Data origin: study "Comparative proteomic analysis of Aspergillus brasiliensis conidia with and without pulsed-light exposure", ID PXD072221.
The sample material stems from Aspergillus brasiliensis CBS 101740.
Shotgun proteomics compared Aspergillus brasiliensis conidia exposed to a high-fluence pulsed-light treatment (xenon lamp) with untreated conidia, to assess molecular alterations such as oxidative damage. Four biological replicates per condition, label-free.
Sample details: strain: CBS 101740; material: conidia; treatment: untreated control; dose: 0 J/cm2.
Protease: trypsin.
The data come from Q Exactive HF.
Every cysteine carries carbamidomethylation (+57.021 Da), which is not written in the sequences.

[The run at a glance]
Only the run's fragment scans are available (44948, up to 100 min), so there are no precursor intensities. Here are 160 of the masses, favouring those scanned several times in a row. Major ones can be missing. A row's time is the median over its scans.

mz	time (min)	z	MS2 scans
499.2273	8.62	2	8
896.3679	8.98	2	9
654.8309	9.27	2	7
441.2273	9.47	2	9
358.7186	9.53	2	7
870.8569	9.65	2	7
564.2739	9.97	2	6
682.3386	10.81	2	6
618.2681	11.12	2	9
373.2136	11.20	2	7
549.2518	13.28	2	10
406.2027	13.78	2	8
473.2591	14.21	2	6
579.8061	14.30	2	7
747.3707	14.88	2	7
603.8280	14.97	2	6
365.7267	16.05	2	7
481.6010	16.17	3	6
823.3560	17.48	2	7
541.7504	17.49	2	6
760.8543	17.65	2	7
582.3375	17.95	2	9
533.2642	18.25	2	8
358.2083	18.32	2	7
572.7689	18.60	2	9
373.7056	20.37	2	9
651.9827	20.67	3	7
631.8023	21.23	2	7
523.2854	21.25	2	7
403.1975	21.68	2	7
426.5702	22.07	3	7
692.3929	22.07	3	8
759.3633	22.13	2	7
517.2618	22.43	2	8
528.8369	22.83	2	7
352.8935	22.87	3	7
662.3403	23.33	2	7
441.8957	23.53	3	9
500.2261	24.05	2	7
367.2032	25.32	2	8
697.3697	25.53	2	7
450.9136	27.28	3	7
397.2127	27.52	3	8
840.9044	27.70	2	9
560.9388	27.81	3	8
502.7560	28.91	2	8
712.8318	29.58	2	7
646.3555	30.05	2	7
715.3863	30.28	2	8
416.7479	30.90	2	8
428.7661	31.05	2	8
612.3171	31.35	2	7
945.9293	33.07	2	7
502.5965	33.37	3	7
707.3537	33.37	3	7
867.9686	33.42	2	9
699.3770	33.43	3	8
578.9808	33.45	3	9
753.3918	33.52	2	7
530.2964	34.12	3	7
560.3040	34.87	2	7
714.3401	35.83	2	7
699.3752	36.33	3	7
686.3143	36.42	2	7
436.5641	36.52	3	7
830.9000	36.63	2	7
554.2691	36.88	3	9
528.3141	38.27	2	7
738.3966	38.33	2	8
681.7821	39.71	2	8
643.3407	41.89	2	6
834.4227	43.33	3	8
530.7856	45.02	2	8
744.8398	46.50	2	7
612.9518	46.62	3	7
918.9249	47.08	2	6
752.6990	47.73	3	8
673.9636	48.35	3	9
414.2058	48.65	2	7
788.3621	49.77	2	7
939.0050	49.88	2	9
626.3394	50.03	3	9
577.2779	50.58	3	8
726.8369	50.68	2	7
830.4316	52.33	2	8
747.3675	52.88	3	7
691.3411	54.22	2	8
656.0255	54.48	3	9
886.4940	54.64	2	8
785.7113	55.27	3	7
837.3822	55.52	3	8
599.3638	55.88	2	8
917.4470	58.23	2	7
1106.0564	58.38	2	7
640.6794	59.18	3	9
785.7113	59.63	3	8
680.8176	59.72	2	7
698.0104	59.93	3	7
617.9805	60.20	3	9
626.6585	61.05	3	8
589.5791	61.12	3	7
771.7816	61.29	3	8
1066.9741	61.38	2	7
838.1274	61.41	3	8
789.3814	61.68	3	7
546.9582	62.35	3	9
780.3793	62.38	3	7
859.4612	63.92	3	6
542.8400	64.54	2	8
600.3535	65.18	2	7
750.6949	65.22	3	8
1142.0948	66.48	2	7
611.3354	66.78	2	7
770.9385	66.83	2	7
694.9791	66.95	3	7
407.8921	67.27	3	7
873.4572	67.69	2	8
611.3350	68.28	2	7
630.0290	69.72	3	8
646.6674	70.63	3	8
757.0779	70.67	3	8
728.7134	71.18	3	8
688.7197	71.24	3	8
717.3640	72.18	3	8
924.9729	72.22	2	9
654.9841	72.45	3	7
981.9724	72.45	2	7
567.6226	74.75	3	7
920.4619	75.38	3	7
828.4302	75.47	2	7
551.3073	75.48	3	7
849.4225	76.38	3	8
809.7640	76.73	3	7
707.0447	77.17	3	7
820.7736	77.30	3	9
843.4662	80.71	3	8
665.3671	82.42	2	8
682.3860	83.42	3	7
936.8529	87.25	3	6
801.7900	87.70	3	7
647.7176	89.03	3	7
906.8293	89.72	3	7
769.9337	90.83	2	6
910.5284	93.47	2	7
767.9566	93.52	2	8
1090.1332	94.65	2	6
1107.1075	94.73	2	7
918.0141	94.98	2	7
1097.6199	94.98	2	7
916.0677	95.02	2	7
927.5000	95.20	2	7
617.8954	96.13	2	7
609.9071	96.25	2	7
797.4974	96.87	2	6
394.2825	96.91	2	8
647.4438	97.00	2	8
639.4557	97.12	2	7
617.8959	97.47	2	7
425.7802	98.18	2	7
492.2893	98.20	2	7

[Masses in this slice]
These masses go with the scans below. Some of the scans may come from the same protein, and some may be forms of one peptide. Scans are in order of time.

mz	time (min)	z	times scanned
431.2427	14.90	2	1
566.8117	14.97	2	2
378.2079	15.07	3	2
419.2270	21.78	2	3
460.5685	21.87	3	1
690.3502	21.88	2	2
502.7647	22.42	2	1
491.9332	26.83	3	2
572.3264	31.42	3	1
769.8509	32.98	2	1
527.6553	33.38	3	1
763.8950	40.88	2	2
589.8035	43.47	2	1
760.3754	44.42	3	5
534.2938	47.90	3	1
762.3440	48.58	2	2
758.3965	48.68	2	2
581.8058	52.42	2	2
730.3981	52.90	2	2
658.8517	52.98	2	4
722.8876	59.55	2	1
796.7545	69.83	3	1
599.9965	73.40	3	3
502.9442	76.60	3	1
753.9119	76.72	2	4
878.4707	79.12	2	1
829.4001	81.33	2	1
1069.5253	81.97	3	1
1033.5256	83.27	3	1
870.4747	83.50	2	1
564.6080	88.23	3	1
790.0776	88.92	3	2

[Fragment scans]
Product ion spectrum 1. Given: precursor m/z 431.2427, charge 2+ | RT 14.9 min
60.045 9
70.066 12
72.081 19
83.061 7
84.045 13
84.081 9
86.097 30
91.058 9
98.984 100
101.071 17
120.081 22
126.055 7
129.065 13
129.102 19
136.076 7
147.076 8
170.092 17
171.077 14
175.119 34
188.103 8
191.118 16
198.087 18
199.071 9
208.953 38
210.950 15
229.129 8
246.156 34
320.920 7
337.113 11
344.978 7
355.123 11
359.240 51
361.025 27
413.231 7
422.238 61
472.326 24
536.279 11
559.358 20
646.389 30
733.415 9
Candidate sequences:
  QSSSLIAR [99%]
Annotated peaks: immonium S (60.045); immonium Q-NH3 (84.045); immonium L/I (86.097); a1 (101.071); y1 (175.119); a2 (188.103); b2-H2O (198.087); b2-NH3 (199.071); y2-NH3 (229.129); y2 (246.156); y3 (359.240); precursor-H2O^2 (422.238); y4 (472.326); y5 (559.358); y6 (646.389); y7 (733.415)

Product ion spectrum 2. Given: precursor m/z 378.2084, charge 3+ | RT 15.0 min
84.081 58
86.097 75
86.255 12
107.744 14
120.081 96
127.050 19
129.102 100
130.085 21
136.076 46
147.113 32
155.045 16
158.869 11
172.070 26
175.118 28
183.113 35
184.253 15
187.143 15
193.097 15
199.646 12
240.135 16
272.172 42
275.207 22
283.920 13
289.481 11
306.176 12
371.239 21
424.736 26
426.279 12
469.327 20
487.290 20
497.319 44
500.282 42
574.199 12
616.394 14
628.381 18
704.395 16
Candidate sequences:
  GNIGYKEVPR [99%]
Annotated peaks: immonium K-NH3 (84.081); immonium L/I (86.097); immonium Y (136.076); b2-NH3 (155.045); b2 (172.070); y1 (175.118); y2 (272.172); y5-NH3^2 (306.176); y3 (371.239); y7^2 (424.736); y4 (500.282); y5 (628.381)

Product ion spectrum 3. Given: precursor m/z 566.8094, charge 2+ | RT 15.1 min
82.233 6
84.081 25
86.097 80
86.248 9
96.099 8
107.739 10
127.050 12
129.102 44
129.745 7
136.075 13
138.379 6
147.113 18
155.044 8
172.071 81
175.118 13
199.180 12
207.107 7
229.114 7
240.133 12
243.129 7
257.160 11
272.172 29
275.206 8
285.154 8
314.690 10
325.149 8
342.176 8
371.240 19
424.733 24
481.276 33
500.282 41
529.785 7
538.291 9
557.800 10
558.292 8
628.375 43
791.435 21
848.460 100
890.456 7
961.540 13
The same neutral mass as scan 2, in a different charge state and at about the same time. Recurring here: scan 2's b2, y1, y2, y3, y4, y5 and y7^2.
Candidate sequences:
  GNIGYKEVPR [99%]
Annotated peaks: immonium K-NH3 (84.081); immonium L/I (86.097); immonium Y (136.075); b2-NH3 (155.044); b2 (172.071); y1 (175.118); a3 (257.160); y2 (272.172); b3 (285.154); y5^2 (314.690); b4-NH3 (325.149); b4 (342.176); y3 (371.240); y7^2 (424.733); y8^2 (481.276); y4 (500.282); y9-NH3^2 (529.785); y9^2 (538.291); precursor-H2O^2 (557.800); precursor-NH3^2 (558.292); y5 (628.375); y6 (791.435); y7 (848.460); y8 (961.540)

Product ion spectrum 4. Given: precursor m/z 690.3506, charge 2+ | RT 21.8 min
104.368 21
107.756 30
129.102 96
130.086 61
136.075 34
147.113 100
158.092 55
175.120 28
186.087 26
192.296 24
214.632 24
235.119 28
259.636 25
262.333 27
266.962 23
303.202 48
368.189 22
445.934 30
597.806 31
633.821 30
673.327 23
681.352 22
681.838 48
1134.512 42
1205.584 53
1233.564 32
Candidate sequences:
  NAEDLRNTYGVK [90%]
Annotated peaks: y1-H2O (129.102); y1-NH3 (130.086); immonium Y (136.075); y1 (147.113); a2 (158.092); b2 (186.087); y3 (303.202); y10^2 (597.806); y6 (681.352); precursor-NH3^2 (681.838); b10 (1134.512); a11 (1205.584); b11 (1233.564)

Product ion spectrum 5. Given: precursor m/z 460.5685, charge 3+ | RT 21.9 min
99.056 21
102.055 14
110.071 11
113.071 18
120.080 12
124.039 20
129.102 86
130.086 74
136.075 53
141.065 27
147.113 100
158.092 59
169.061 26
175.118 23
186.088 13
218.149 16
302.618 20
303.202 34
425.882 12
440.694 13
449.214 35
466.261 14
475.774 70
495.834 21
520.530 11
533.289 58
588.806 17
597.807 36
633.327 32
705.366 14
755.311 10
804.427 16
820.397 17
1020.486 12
The same neutral mass as scan 4, at another charge and at about the same time. Recurring here: that scan's b2, y1, y3 and y10^2.
Candidate sequences:
  NAEDLRNTYGVK [99%]
Annotated peaks: immonium E (102.055); y1-H2O (129.102); y1-NH3 (130.086); immonium Y (136.075); y1 (147.113); a2 (158.092); b2-NH3 (169.061); b2 (186.088); y3 (303.202); y4 (466.261); y8^2 (475.774); y9^2 (533.289); y10-H2O^2 (588.806); y10^2 (597.807); y11^2 (633.327)

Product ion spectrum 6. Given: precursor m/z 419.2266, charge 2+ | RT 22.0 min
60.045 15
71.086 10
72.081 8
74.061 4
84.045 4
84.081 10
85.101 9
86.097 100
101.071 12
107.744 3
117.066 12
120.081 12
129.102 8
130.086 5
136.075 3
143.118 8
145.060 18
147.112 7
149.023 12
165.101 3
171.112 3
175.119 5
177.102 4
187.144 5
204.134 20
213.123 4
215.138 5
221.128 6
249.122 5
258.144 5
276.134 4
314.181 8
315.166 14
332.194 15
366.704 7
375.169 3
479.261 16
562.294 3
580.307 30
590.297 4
Candidate sequences:
  SGLTFQGK [99%]
Annotated peaks: a1 (60.045); immonium T (74.061); immonium Q-NH3 (84.045); immonium K-NH3 (84.081); immonium L/I (86.097); immonium Q (101.071); a2 (117.066); immonium F (120.081); y1-H2O (129.102); y1-NH3 (130.086); internal-GL-CO (143.118); b2 (145.060); y1 (147.112); internal-GL (171.112); internal-LT-CO (187.144); y2 (204.134); internal-LT (215.138); internal-TF-CO (221.128); internal-TF (249.122); b3 (258.144); internal-FQ (276.134); y3-H2O (314.181); y3-NH3 (315.166); y3 (332.194); y7-H2O^2 (366.704); y4 (479.261); y5-H2O (562.294); y5 (580.307)

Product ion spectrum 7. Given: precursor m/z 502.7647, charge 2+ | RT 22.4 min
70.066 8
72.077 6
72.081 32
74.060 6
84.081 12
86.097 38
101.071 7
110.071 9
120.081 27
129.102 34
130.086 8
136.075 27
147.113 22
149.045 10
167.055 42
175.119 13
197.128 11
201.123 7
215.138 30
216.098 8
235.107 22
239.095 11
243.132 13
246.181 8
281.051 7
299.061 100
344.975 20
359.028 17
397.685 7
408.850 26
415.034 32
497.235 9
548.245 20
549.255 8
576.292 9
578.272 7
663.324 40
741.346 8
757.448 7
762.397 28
Candidate sequences:
  EIVSQCIR [98%]
Annotated peaks: immonium V (72.081); immonium L/I (86.097); immonium Q (101.071); y1 (175.119); a2 (215.138); b2 (243.132); y4 (576.292); y5 (663.324); y6 (762.397)

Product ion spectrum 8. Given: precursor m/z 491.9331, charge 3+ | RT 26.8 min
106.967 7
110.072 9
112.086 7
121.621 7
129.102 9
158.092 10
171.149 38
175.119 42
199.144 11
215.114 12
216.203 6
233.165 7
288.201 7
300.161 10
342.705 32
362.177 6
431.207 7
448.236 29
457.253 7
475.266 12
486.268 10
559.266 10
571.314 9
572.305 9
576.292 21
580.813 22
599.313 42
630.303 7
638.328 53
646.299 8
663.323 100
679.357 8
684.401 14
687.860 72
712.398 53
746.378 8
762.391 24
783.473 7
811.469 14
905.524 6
Compared with scan 7, this peptide measures about 469.26 Da heavier. Recurring here: that scan's y1, y4, y5 and y6. Shifted by that mass: scan 7's b2 to 712.398 (b6 here).
Candidate sequences:
  VVDREIVSQCIR [99%]
Annotated peaks: immonium R-NH3 (112.086); y1-NH3 (158.092); a2 (171.149); y1 (175.119); b2 (199.144); y2 (288.201); b5^2 (300.161); y3-NH3 (431.207); y3 (448.236); y4-NH3 (559.266); y9-NH3^2 (572.305); y4 (576.292); y9^2 (580.813); b5 (599.313); y10^2 (638.328); y5-NH3 (646.299); y5 (663.323); a6 (684.401); y11^2 (687.860); b6 (712.398); y6 (762.391); a7 (783.473); b7 (811.469)

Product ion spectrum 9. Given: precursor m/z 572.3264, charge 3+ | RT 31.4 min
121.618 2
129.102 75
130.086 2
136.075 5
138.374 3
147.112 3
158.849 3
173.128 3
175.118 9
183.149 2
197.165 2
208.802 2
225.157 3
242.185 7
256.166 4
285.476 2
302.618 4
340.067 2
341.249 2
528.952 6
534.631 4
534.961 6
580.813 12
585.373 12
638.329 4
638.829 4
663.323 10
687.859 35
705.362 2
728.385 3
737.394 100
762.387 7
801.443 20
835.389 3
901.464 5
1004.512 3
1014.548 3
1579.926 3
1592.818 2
Relative to scan 8, this peptide measures about 241.18 Da heavier. Recurring here: scan 8's y1, y5, y6, y9^2, y10^2 and y11^2.
Candidate sequences:
  LKVVDREIVSQCIR [99%]
Annotated peaks: y1 (175.118); b2-NH3 (225.157); b2 (242.185); b3 (341.249); y13^3 (534.631); y13^3+i (534.961); y9^2 (580.813); y10^2 (638.329); y10^2+i (638.829); y5 (663.323); y11^2 (687.859); y12-H2O^2 (728.385); y12^2 (737.394); y6 (762.387); y13^2 (801.443); y8 (1004.512)

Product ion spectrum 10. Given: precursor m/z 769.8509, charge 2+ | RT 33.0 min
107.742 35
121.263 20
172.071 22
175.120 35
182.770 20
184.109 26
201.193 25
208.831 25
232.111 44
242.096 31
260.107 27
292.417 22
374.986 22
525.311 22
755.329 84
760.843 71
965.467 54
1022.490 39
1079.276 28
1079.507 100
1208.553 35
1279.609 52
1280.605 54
Candidate sequences:
  QMAEGGPISEYSNR [99%]
Annotated peaks: y1 (175.120); a2 (232.111); b2-H2O (242.096); b2 (260.107); y6 (755.329); precursor-H2O^2 (760.843); y8 (965.467); y9 (1022.490); y10 (1079.507); y11 (1208.553); y12 (1279.609); y12+i (1280.605)

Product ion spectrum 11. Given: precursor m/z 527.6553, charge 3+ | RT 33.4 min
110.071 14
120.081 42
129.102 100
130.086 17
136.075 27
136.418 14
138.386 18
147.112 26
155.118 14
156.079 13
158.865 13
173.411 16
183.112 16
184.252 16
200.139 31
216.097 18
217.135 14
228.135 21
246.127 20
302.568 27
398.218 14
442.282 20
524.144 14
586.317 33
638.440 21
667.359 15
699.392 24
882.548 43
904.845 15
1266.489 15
Candidate sequences:
  AGKVETIPFLHLKK [85%]
  none of these [15%]
Annotated peaks: immonium H (110.071); b3-H2O^2 (120.081); y1-H2O (129.102); y1-NH3 (130.086); y1 (147.112); internal-FLH (398.218); b6 (586.317); y5 (638.440); b7 (699.392); y7 (882.548)

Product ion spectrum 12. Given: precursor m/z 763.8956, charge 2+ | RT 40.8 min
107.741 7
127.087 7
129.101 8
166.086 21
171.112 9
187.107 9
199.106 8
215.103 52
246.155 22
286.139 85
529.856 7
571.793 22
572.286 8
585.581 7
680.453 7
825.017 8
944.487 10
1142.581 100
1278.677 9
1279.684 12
Candidate sequences:
  DVAVPTGPQTTVDAR [90%]
Annotated peaks: internal-VA (171.112); a2 (187.107); internal-PT (199.106); b2 (215.103); y2 (246.155); b3 (286.139); y11^2 (571.793); y9 (944.487); y11 (1142.581)

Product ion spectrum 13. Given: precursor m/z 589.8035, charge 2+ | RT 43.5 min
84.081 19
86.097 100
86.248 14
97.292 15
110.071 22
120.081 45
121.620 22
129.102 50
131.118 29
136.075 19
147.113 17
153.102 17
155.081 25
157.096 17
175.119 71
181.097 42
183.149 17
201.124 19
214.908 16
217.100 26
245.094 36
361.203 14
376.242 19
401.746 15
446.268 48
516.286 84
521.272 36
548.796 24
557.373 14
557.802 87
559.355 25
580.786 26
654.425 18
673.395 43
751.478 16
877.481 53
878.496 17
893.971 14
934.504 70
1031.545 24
Candidate sequences:
  M(+15.99)PGGFNITAVR [99%]
Annotated peaks: immonium L/I (86.097); immonium F (120.081); internal-PG (155.081); y1 (175.119); b2-CH4SO (181.097); a2 (217.100); b2 (245.094); y4 (446.268); y10^2 (516.286); precursor-CH4SO^2 (557.802); y5 (559.355); precursor-H2O^2 (580.786); y6 (673.395); y8 (877.481); y9 (934.504); y10 (1031.545)

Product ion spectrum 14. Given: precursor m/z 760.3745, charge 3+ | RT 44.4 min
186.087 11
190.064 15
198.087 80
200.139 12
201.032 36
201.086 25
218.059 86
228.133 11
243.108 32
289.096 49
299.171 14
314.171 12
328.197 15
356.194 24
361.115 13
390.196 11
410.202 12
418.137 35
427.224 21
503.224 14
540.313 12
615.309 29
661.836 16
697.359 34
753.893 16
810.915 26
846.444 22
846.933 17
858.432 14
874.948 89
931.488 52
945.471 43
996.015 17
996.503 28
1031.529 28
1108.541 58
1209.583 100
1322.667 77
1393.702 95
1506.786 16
Candidate sequences:
  GCAELGANIALTYSSRPQGGEK [99%]
Annotated peaks: internal-AN (186.087); a2 (190.064); internal-NI-CO (200.139); internal-AE (201.086); b2 (218.059); internal-NI (228.133); internal-GAN (243.108); b3 (289.096); internal-ANI (299.171); internal-AEL (314.171); internal-LGAN (356.194); internal-CAE (361.115); y4 (390.196); b4 (418.137); y6 (615.309); y12^2 (661.836); y13^2 (697.359); y14^2 (753.893); y15^2 (810.915); y16^2 (846.444); y17^2 (874.948); y18^2 (931.488); y9 (945.471); y19^2 (996.015); y20^2 (1031.529); y10 (1108.541); y11 (1209.583); y12 (1322.667); y13 (1393.702); y14 (1506.786)

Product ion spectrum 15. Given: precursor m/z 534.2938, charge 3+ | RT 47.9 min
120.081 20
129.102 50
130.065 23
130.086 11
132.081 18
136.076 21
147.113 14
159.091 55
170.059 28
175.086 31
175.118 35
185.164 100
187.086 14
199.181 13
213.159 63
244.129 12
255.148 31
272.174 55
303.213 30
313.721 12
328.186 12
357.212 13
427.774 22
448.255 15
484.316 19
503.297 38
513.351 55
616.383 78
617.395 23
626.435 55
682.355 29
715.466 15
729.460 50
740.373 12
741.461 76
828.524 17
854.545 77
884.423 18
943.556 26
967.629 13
Candidate sequences:
  WIETQDVILAEKR [99%]
Annotated peaks: immonium W (159.091); y1 (175.118); a2 (272.174); y2 (303.213); internal-DVI (328.186); y4 (503.297); y5 (616.383); y6 (729.460); y7 (828.524); y8 (943.556)

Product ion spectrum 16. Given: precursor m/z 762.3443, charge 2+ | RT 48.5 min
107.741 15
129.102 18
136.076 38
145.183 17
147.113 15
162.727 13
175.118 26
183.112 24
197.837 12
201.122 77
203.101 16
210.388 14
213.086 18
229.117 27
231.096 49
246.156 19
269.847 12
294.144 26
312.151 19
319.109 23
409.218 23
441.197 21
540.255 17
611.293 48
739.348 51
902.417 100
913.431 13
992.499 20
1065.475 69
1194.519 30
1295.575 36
Candidate sequences:
  EVTEYYQAMYAR [99%]
Annotated peaks: immonium Y (136.076); y1 (175.118); a2 (201.122); internal-TE-CO (203.101); internal-TE-H2O (213.086); b2 (229.117); internal-TE (231.096); y2 (246.156); b3-H2O (312.151); y3 (409.218); b4-H2O (441.197); y4 (540.255); y5 (611.293); y6 (739.348); y7 (902.417); y8 (1065.475); y9 (1194.519); y10 (1295.575)

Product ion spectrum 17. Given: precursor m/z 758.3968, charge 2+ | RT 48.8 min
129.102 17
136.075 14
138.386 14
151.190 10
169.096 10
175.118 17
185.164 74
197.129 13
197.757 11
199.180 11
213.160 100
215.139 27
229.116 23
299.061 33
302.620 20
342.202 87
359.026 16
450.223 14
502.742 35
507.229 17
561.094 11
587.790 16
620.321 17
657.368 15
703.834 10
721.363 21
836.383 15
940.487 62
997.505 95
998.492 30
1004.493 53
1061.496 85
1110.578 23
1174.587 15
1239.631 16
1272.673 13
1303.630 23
Candidate sequences:
  IVEIGPADTLGGM(+15.99)AR [99%]
Annotated peaks: internal-PA (169.096); y1 (175.118); a2 (185.164); internal-TL-H2O (197.129); b2 (213.160); internal-TL (215.139); internal-VE (229.116); b3 (342.202); y10^2 (502.742); y5 (507.229); y12^2 (587.790); y6 (620.321); y7-CH4SO (657.368); y7 (721.363); y8 (836.383); y10-CH4SO (940.487); y11-CH4SO (997.505); y10 (1004.493); y11 (1061.496); y12 (1174.587); y13-CH4SO (1239.631); y13 (1303.630)

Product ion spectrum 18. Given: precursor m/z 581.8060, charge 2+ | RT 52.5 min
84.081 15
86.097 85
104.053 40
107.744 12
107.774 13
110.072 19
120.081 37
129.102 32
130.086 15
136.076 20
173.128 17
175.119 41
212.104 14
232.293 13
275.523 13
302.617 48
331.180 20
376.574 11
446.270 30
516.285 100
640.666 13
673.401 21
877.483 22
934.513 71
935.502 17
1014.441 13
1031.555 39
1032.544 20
Against scan 13, the neutral mass is about 15.99 Da lighter. The peaks in common include scan 13's y1, y4, y6, y8, y9, y10 and y10^2.
Candidate sequences:
  MPGGFNITAVR [99%]
Annotated peaks: immonium L/I (86.097); immonium M (104.053); immonium F (120.081); y1 (175.119); internal-PGG (212.104); y4 (446.270); y10^2 (516.285); y6 (673.401); y8 (877.483); y9 (934.513); y10 (1031.555)

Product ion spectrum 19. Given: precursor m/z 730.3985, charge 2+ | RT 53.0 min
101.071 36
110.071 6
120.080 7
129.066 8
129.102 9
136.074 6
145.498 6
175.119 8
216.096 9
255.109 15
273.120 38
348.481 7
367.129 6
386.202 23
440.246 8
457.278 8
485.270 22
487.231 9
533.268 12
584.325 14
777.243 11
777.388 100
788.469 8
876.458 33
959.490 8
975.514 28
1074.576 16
Candidate sequences:
  GSQLVVVPFNQGSK [90%]
Annotated peaks: immonium Q (101.071); immonium F (120.080); y1-H2O (129.102); internal-SQ (216.096); b3-H2O (255.109); b3 (273.120); b4 (386.202); a5 (457.278); b5 (485.270); internal-PFNQ (487.231); y5 (533.268); y7 (777.388); y8 (876.458); y9 (975.514); y10 (1074.576)

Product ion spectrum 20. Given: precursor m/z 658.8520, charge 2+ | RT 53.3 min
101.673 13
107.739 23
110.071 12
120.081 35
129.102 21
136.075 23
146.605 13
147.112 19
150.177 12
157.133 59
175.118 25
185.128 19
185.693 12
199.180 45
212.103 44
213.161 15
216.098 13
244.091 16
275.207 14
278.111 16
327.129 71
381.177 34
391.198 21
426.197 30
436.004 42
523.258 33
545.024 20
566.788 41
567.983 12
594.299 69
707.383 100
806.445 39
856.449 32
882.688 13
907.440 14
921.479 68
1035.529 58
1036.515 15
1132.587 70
Candidate sequences: none found

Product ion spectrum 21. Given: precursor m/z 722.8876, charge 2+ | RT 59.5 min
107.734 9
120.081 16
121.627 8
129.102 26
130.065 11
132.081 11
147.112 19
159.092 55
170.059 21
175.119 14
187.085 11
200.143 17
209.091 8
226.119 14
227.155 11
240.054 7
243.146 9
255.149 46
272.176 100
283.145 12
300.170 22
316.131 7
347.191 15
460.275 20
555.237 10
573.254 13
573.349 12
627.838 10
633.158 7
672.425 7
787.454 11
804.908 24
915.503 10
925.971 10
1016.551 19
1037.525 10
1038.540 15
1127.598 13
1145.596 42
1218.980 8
Compared with scan 15, this peptide measures about 156.10 Da lighter. Shifted by that mass: scan 15's y2 to 147.112 (y1 here), y4 to 347.191 (y3 here), y5 to 460.275 (y4 here), y6 to 573.349 (y5 here), y7 to 672.425 (y6 here).
Candidate sequences:
  WIETQDVILAEK [99%]
Annotated peaks: y1-H2O (129.102); y1 (147.112); immonium W (159.092); a2 (272.176); b2 (300.170); y3 (347.191); y4 (460.275); y5 (573.349); y6 (672.425); y7 (787.454); y8 (915.503); y9 (1016.551); y10-H2O (1127.598); y10 (1145.596)

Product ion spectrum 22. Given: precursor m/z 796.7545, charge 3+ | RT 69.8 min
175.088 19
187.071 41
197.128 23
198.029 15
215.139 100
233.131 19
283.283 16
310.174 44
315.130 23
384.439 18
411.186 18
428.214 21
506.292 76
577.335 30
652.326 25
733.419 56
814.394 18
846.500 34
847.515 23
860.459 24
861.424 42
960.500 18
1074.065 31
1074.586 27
Candidate sequences:
  ELGEQLIENCKEVLGVAPVYK [90%]
Annotated peaks: internal-GE (187.071); internal-PV (197.128); a2 (215.139); y2 (310.174); internal-GEQ (315.130); b4-H2O (411.186); internal-LGEQ (428.214); y4 (506.292); y5 (577.335); b6-H2O (652.326); y7 (733.419); y8 (846.500)

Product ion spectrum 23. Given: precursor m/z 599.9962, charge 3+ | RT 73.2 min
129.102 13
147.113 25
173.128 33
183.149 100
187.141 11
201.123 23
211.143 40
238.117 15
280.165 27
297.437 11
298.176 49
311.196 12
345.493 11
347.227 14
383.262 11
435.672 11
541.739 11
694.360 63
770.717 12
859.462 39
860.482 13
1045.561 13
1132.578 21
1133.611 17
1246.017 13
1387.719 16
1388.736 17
Candidate sequences:
  PISIPSASSVHDLFSLK [99%]
Annotated peaks: y1-H2O (129.102); y1 (147.113); internal-IS-CO (173.128); a2 (183.149); internal-IS (201.123); b2 (211.143); b3-H2O (280.165); b3 (298.176); y3 (347.227); y13^2 (694.360); y7 (859.462); y9 (1045.561); y10 (1132.578); y13 (1387.719)

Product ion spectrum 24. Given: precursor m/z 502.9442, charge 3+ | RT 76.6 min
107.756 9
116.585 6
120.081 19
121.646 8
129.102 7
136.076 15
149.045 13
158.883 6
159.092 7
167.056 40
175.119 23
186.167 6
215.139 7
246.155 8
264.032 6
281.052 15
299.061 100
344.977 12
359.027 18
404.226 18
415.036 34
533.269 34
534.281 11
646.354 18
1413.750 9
Candidate sequences:
  LTGVYLDVLESAAR [90%]
Annotated peaks: immonium Y (136.076); y1 (175.119); b2 (215.139); y2 (246.155); y4 (404.226); y5 (533.269); y6 (646.354)

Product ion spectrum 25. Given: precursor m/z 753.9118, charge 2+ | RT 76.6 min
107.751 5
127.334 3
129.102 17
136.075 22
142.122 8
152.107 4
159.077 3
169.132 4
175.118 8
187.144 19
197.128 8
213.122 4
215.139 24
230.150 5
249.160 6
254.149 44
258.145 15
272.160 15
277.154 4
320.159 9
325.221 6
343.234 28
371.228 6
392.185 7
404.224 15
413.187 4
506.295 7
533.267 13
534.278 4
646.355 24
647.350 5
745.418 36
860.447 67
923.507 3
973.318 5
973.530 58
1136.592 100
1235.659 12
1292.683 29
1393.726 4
Same neutral mass as scan 24, at another charge and at about the same time. Recurring here: that scan's b2, y1, y4, y5 and y6.
Candidate sequences:
  LTGVYLDVLESAAR [99%]
Annotated peaks: immonium Y (136.075); internal-TG (159.077); y1 (175.118); a2 (187.144); b2-H2O (197.128); b2 (215.139); internal-YL-CO (249.160); b3-H2O (254.149); internal-TGV (258.145); b3 (272.160); internal-YL (277.154); internal-GVY (320.159); a4 (343.234); b4 (371.228); y4 (404.224); y5 (533.267); y6 (646.355); y7 (745.418); y8 (860.447); y9 (973.530); y10 (1136.592); y11 (1235.659); y12 (1292.683); y13 (1393.726)

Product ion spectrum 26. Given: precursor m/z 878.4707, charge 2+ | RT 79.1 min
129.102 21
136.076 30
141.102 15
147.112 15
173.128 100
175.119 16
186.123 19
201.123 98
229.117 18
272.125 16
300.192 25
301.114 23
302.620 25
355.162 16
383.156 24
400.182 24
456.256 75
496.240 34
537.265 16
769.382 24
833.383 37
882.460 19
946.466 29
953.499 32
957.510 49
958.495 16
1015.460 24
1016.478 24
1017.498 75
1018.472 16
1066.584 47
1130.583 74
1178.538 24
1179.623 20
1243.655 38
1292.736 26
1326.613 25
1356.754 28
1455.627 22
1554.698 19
Candidate sequences:
  QDGVLLLALTM(+15.99)EPPSR [99%]
Annotated peaks: y1 (175.119); internal-DGV (272.125); b3 (301.114); b4-NH3 (383.156); b4 (400.182); y4 (456.256); b5-NH3 (496.240); y7-CH4SO (769.382); y7 (833.383); y8 (946.466); y9-CH4SO (953.499); y9 (1017.498); y10-CH4SO (1066.584); y10 (1130.583); y12 (1356.754)

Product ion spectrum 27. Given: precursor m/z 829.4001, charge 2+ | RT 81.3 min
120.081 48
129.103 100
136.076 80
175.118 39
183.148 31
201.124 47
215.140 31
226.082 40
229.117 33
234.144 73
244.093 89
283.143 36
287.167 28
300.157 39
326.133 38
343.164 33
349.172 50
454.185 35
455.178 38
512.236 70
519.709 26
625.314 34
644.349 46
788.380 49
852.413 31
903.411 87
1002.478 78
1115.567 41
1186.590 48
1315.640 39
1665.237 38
Candidate sequences:
  QDVEALVDYIYDSK [99%]
Annotated peaks: y1-H2O (129.103); immonium Y (136.076); internal-VE-CO (201.124); b2-H2O (226.082); internal-VE (229.117); y2 (234.144); b2 (244.093); internal-VEA (300.157); b3-NH3 (326.133); b3 (343.164); y3 (349.172); b4-NH3 (455.178); y4 (512.236); y5 (625.314); y6 (788.380); b8-H2O (852.413); y7 (903.411); y8 (1002.478); y9 (1115.567); y10 (1186.590); y11 (1315.640)

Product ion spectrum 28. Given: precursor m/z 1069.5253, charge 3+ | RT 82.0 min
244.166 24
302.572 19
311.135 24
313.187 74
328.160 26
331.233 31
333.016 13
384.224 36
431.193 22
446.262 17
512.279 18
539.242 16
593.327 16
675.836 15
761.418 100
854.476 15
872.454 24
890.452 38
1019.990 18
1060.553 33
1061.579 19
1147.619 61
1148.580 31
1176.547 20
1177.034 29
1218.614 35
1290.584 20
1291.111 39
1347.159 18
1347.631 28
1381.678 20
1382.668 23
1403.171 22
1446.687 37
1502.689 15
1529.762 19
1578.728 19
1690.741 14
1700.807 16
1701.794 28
Candidate sequences:
  ALQAQLDLWQAEHGDFYASGIEPAFDALK via the M+2 peak [95%]
Annotated peaks: b3 (313.187); internal-QAQ (328.160); y3 (331.233); b4 (384.224); internal-PAFD (431.193); y4 (446.262); b5 (512.279); y5 (593.327); y7 (761.418); y8-H2O (872.454); y8 (890.452); y10 (1060.553); y11 (1147.619); y21^2 (1176.547); y12 (1218.614); y23^2 (1290.584); y24^2 (1347.159); y13 (1381.678); y26^2 (1446.687); b28^2 (1529.762); y16 (1700.807)

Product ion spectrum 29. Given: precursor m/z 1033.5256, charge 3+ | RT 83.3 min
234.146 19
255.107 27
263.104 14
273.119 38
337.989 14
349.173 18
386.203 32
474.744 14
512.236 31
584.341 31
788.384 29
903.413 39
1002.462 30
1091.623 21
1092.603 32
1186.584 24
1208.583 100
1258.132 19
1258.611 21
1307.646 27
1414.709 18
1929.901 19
Relative to scan 27, this peptide measures about 1440.77 Da heavier. Recurring here: scan 27's y2, y3, y4, y6, y7, y8 and y10.
Candidate sequences:
  GSQLVVVPFNQGSKQDVEALVDYIYDSK [90%]
Annotated peaks: y2 (234.146); b3-H2O (255.107); b3 (273.119); y3 (349.173); b4 (386.203); y4 (512.236); b6 (584.341); y6 (788.384); y7 (903.413); y8 (1002.462); y10 (1186.584); y21^2 (1208.583); y22^2 (1258.132); y23^2 (1307.646); y12 (1414.709)

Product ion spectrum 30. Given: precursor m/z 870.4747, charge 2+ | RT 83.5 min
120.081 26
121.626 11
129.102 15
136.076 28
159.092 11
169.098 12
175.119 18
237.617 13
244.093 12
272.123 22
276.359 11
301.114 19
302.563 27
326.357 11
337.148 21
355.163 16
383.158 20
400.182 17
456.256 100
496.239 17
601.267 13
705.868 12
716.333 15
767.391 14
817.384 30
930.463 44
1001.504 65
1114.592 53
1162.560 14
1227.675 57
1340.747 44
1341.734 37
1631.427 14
Against scan 26, this peptide measures about 15.99 Da lighter. Shared peaks include that scan's b3, b4, y1 and y4. Moved by the same mass: that scan's y7 to 817.384, y8 to 930.463, y9 to 1001.504, y10 to 1114.592, y12 to 1340.747.
Candidate sequences:
  QDGVLLLALTMEPPSR [99%]
Annotated peaks: y1 (175.119); b2 (244.093); internal-DGV (272.123); b3 (301.114); b4-NH3 (383.158); b4 (400.182); y4 (456.256); b5-NH3 (496.239); y6 (716.333); y7 (817.384); y8 (930.463); y9 (1001.504); y10 (1114.592); y11 (1227.675); y12 (1340.747)

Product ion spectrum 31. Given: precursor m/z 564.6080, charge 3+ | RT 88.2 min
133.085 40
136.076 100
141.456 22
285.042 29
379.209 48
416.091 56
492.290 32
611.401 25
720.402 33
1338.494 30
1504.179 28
Candidate sequences:
  QDALSMYYDIIFGR [60%]
  none of these [40%]
Annotated peaks: immonium Y (136.076); y3 (379.209); y4 (492.290); y6 (720.402)

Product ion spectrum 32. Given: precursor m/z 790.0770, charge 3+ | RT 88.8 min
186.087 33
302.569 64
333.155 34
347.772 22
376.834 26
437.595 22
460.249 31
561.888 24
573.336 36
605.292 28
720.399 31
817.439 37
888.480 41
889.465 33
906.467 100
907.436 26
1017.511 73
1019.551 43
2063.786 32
Candidate sequences:
  KFVDDVLAEFGQIDAFIANAGK [90%]
Annotated peaks: internal-GQ (186.087); internal-FGQ (333.155); y5 (460.249); y6 (573.336); b5 (605.292); y7 (720.399); b7 (817.439); b8 (888.480); y9 (906.467); b9 (1017.511); y10 (1019.551)

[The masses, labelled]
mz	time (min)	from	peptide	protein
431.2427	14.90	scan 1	QSSSLIAR	Fatty acid synthase subunit alpha (A0A1L9UUG5)
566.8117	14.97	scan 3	GNIGYKEVPR	Fatty acid synthase subunit alpha (A0A1L9UUG5)
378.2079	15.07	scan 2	GNIGYKEVPR	Fatty acid synthase subunit alpha (A0A1L9UUG5)
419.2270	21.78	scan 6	SGLTFQGK	Fatty acid synthase subunit alpha (A0A1L9UUG5)
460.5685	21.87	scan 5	NAEDLRNTYGVK	L-xylulose reductase (A0A1L9UB81)
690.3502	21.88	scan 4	NAEDLRNTYGVK	L-xylulose reductase (A0A1L9UB81)
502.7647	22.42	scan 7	EIVSQCIR	Fatty acid synthase subunit alpha (A0A1L9UUG5)
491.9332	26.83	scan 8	VVDREIVSQCIR	Fatty acid synthase subunit alpha (A0A1L9UUG5)
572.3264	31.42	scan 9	LKVVDREIVSQCIR	Fatty acid synthase subunit alpha (A0A1L9UUG5)
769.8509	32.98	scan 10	QMAEGGPISEYSNR	Fatty acid synthase subunit alpha (A0A1L9UUG5)
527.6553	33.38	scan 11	AGKVETIPFLHLKK	Fatty acid synthase subunit alpha (A0A1L9UUG5)
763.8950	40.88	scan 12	DVAVPTGPQTTVDAR	Fatty acid synthase subunit alpha (A0A1L9UUG5)
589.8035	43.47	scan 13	M(+15.99)PGGFNITAVR	Fatty acid synthase subunit alpha (A0A1L9UUG5)
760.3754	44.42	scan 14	GCAELGANIALTYSSRPQGGEK	L-xylulose reductase (A0A1L9UB81)
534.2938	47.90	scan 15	WIETQDVILAEKR	Fatty acid synthase subunit alpha (A0A1L9UUG5)
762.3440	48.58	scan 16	EVTEYYQAMYAR	Fatty acid synthase subunit alpha (A0A1L9UUG5)
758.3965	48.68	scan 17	IVEIGPADTLGGM(+15.99)AR	Fatty acid synthase subunit alpha (A0A1L9UUG5)
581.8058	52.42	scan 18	MPGGFNITAVR	Fatty acid synthase subunit alpha (A0A1L9UUG5)
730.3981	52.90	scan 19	GSQLVVVPFNQGSK	Fatty acid synthase subunit alpha (A0A1L9UUG5)
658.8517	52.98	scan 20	unknown	-
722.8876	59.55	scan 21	WIETQDVILAEK	Fatty acid synthase subunit alpha (A0A1L9UUG5)
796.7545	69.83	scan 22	ELGEQLIENCKEVLGVAPVYK	Fatty acid synthase subunit alpha (A0A1L9UUG5)
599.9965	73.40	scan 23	PISIPSASSVHDLFSLK	L-xylulose reductase (A0A1L9UB81)
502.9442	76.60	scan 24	LTGVYLDVLESAAR	Fatty acid synthase subunit alpha (A0A1L9UUG5)
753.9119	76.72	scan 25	LTGVYLDVLESAAR	Fatty acid synthase subunit alpha (A0A1L9UUG5)
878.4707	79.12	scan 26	QDGVLLLALTM(+15.99)EPPSR	Fatty acid synthase subunit alpha (A0A1L9UUG5)
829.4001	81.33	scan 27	QDVEALVDYIYDSK	Fatty acid synthase subunit alpha (A0A1L9UUG5)
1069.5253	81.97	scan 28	ALQAQLDLWQAEHGDFYASGIEPAFDALK via the M+2 peak	Fatty acid synthase subunit alpha (A0A1L9UUG5)
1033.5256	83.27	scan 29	GSQLVVVPFNQGSKQDVEALVDYIYDSK	Fatty acid synthase subunit alpha (A0A1L9UUG5)
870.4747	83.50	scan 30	QDGVLLLALTMEPPSR	Fatty acid synthase subunit alpha (A0A1L9UUG5)
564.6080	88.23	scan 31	QDALSMYYDIIFGR (uncertain)	Fatty acid synthase subunit alpha (A0A1L9UUG5), if the peptide is right
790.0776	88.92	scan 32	KFVDDVLAEFGQIDAFIANAGK	L-xylulose reductase (A0A1L9UB81)

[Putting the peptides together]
- Scans 1, 2, 3, 6, 7, 8, 9, 10, 11, 12, 13, 15, 16, 17, 18, 19, 21, 22, 24, 25, 26, 27, 28, 29 and 30: 21 peptides of Fatty acid synthase subunit alpha (ASPBRDRAFT_205359, A0A1L9UUG5). These scans cover residues 28-40, 44-58, 223-230, 236-246, 260-275, 366-394, 421-434, 467-512, 524-537, 607-620, 632-653, 690-701 and 706-733 of its 1862 residues. Scan 31 may belong here too.
- Scans 4, 5, 14, 23 and 32: 4 peptides of L-xylulose reductase (ASPBRDRAFT_46084, A0A1L9UB81). These scans cover residues 41-57, 79-112 and 128-149 of its 305 residues.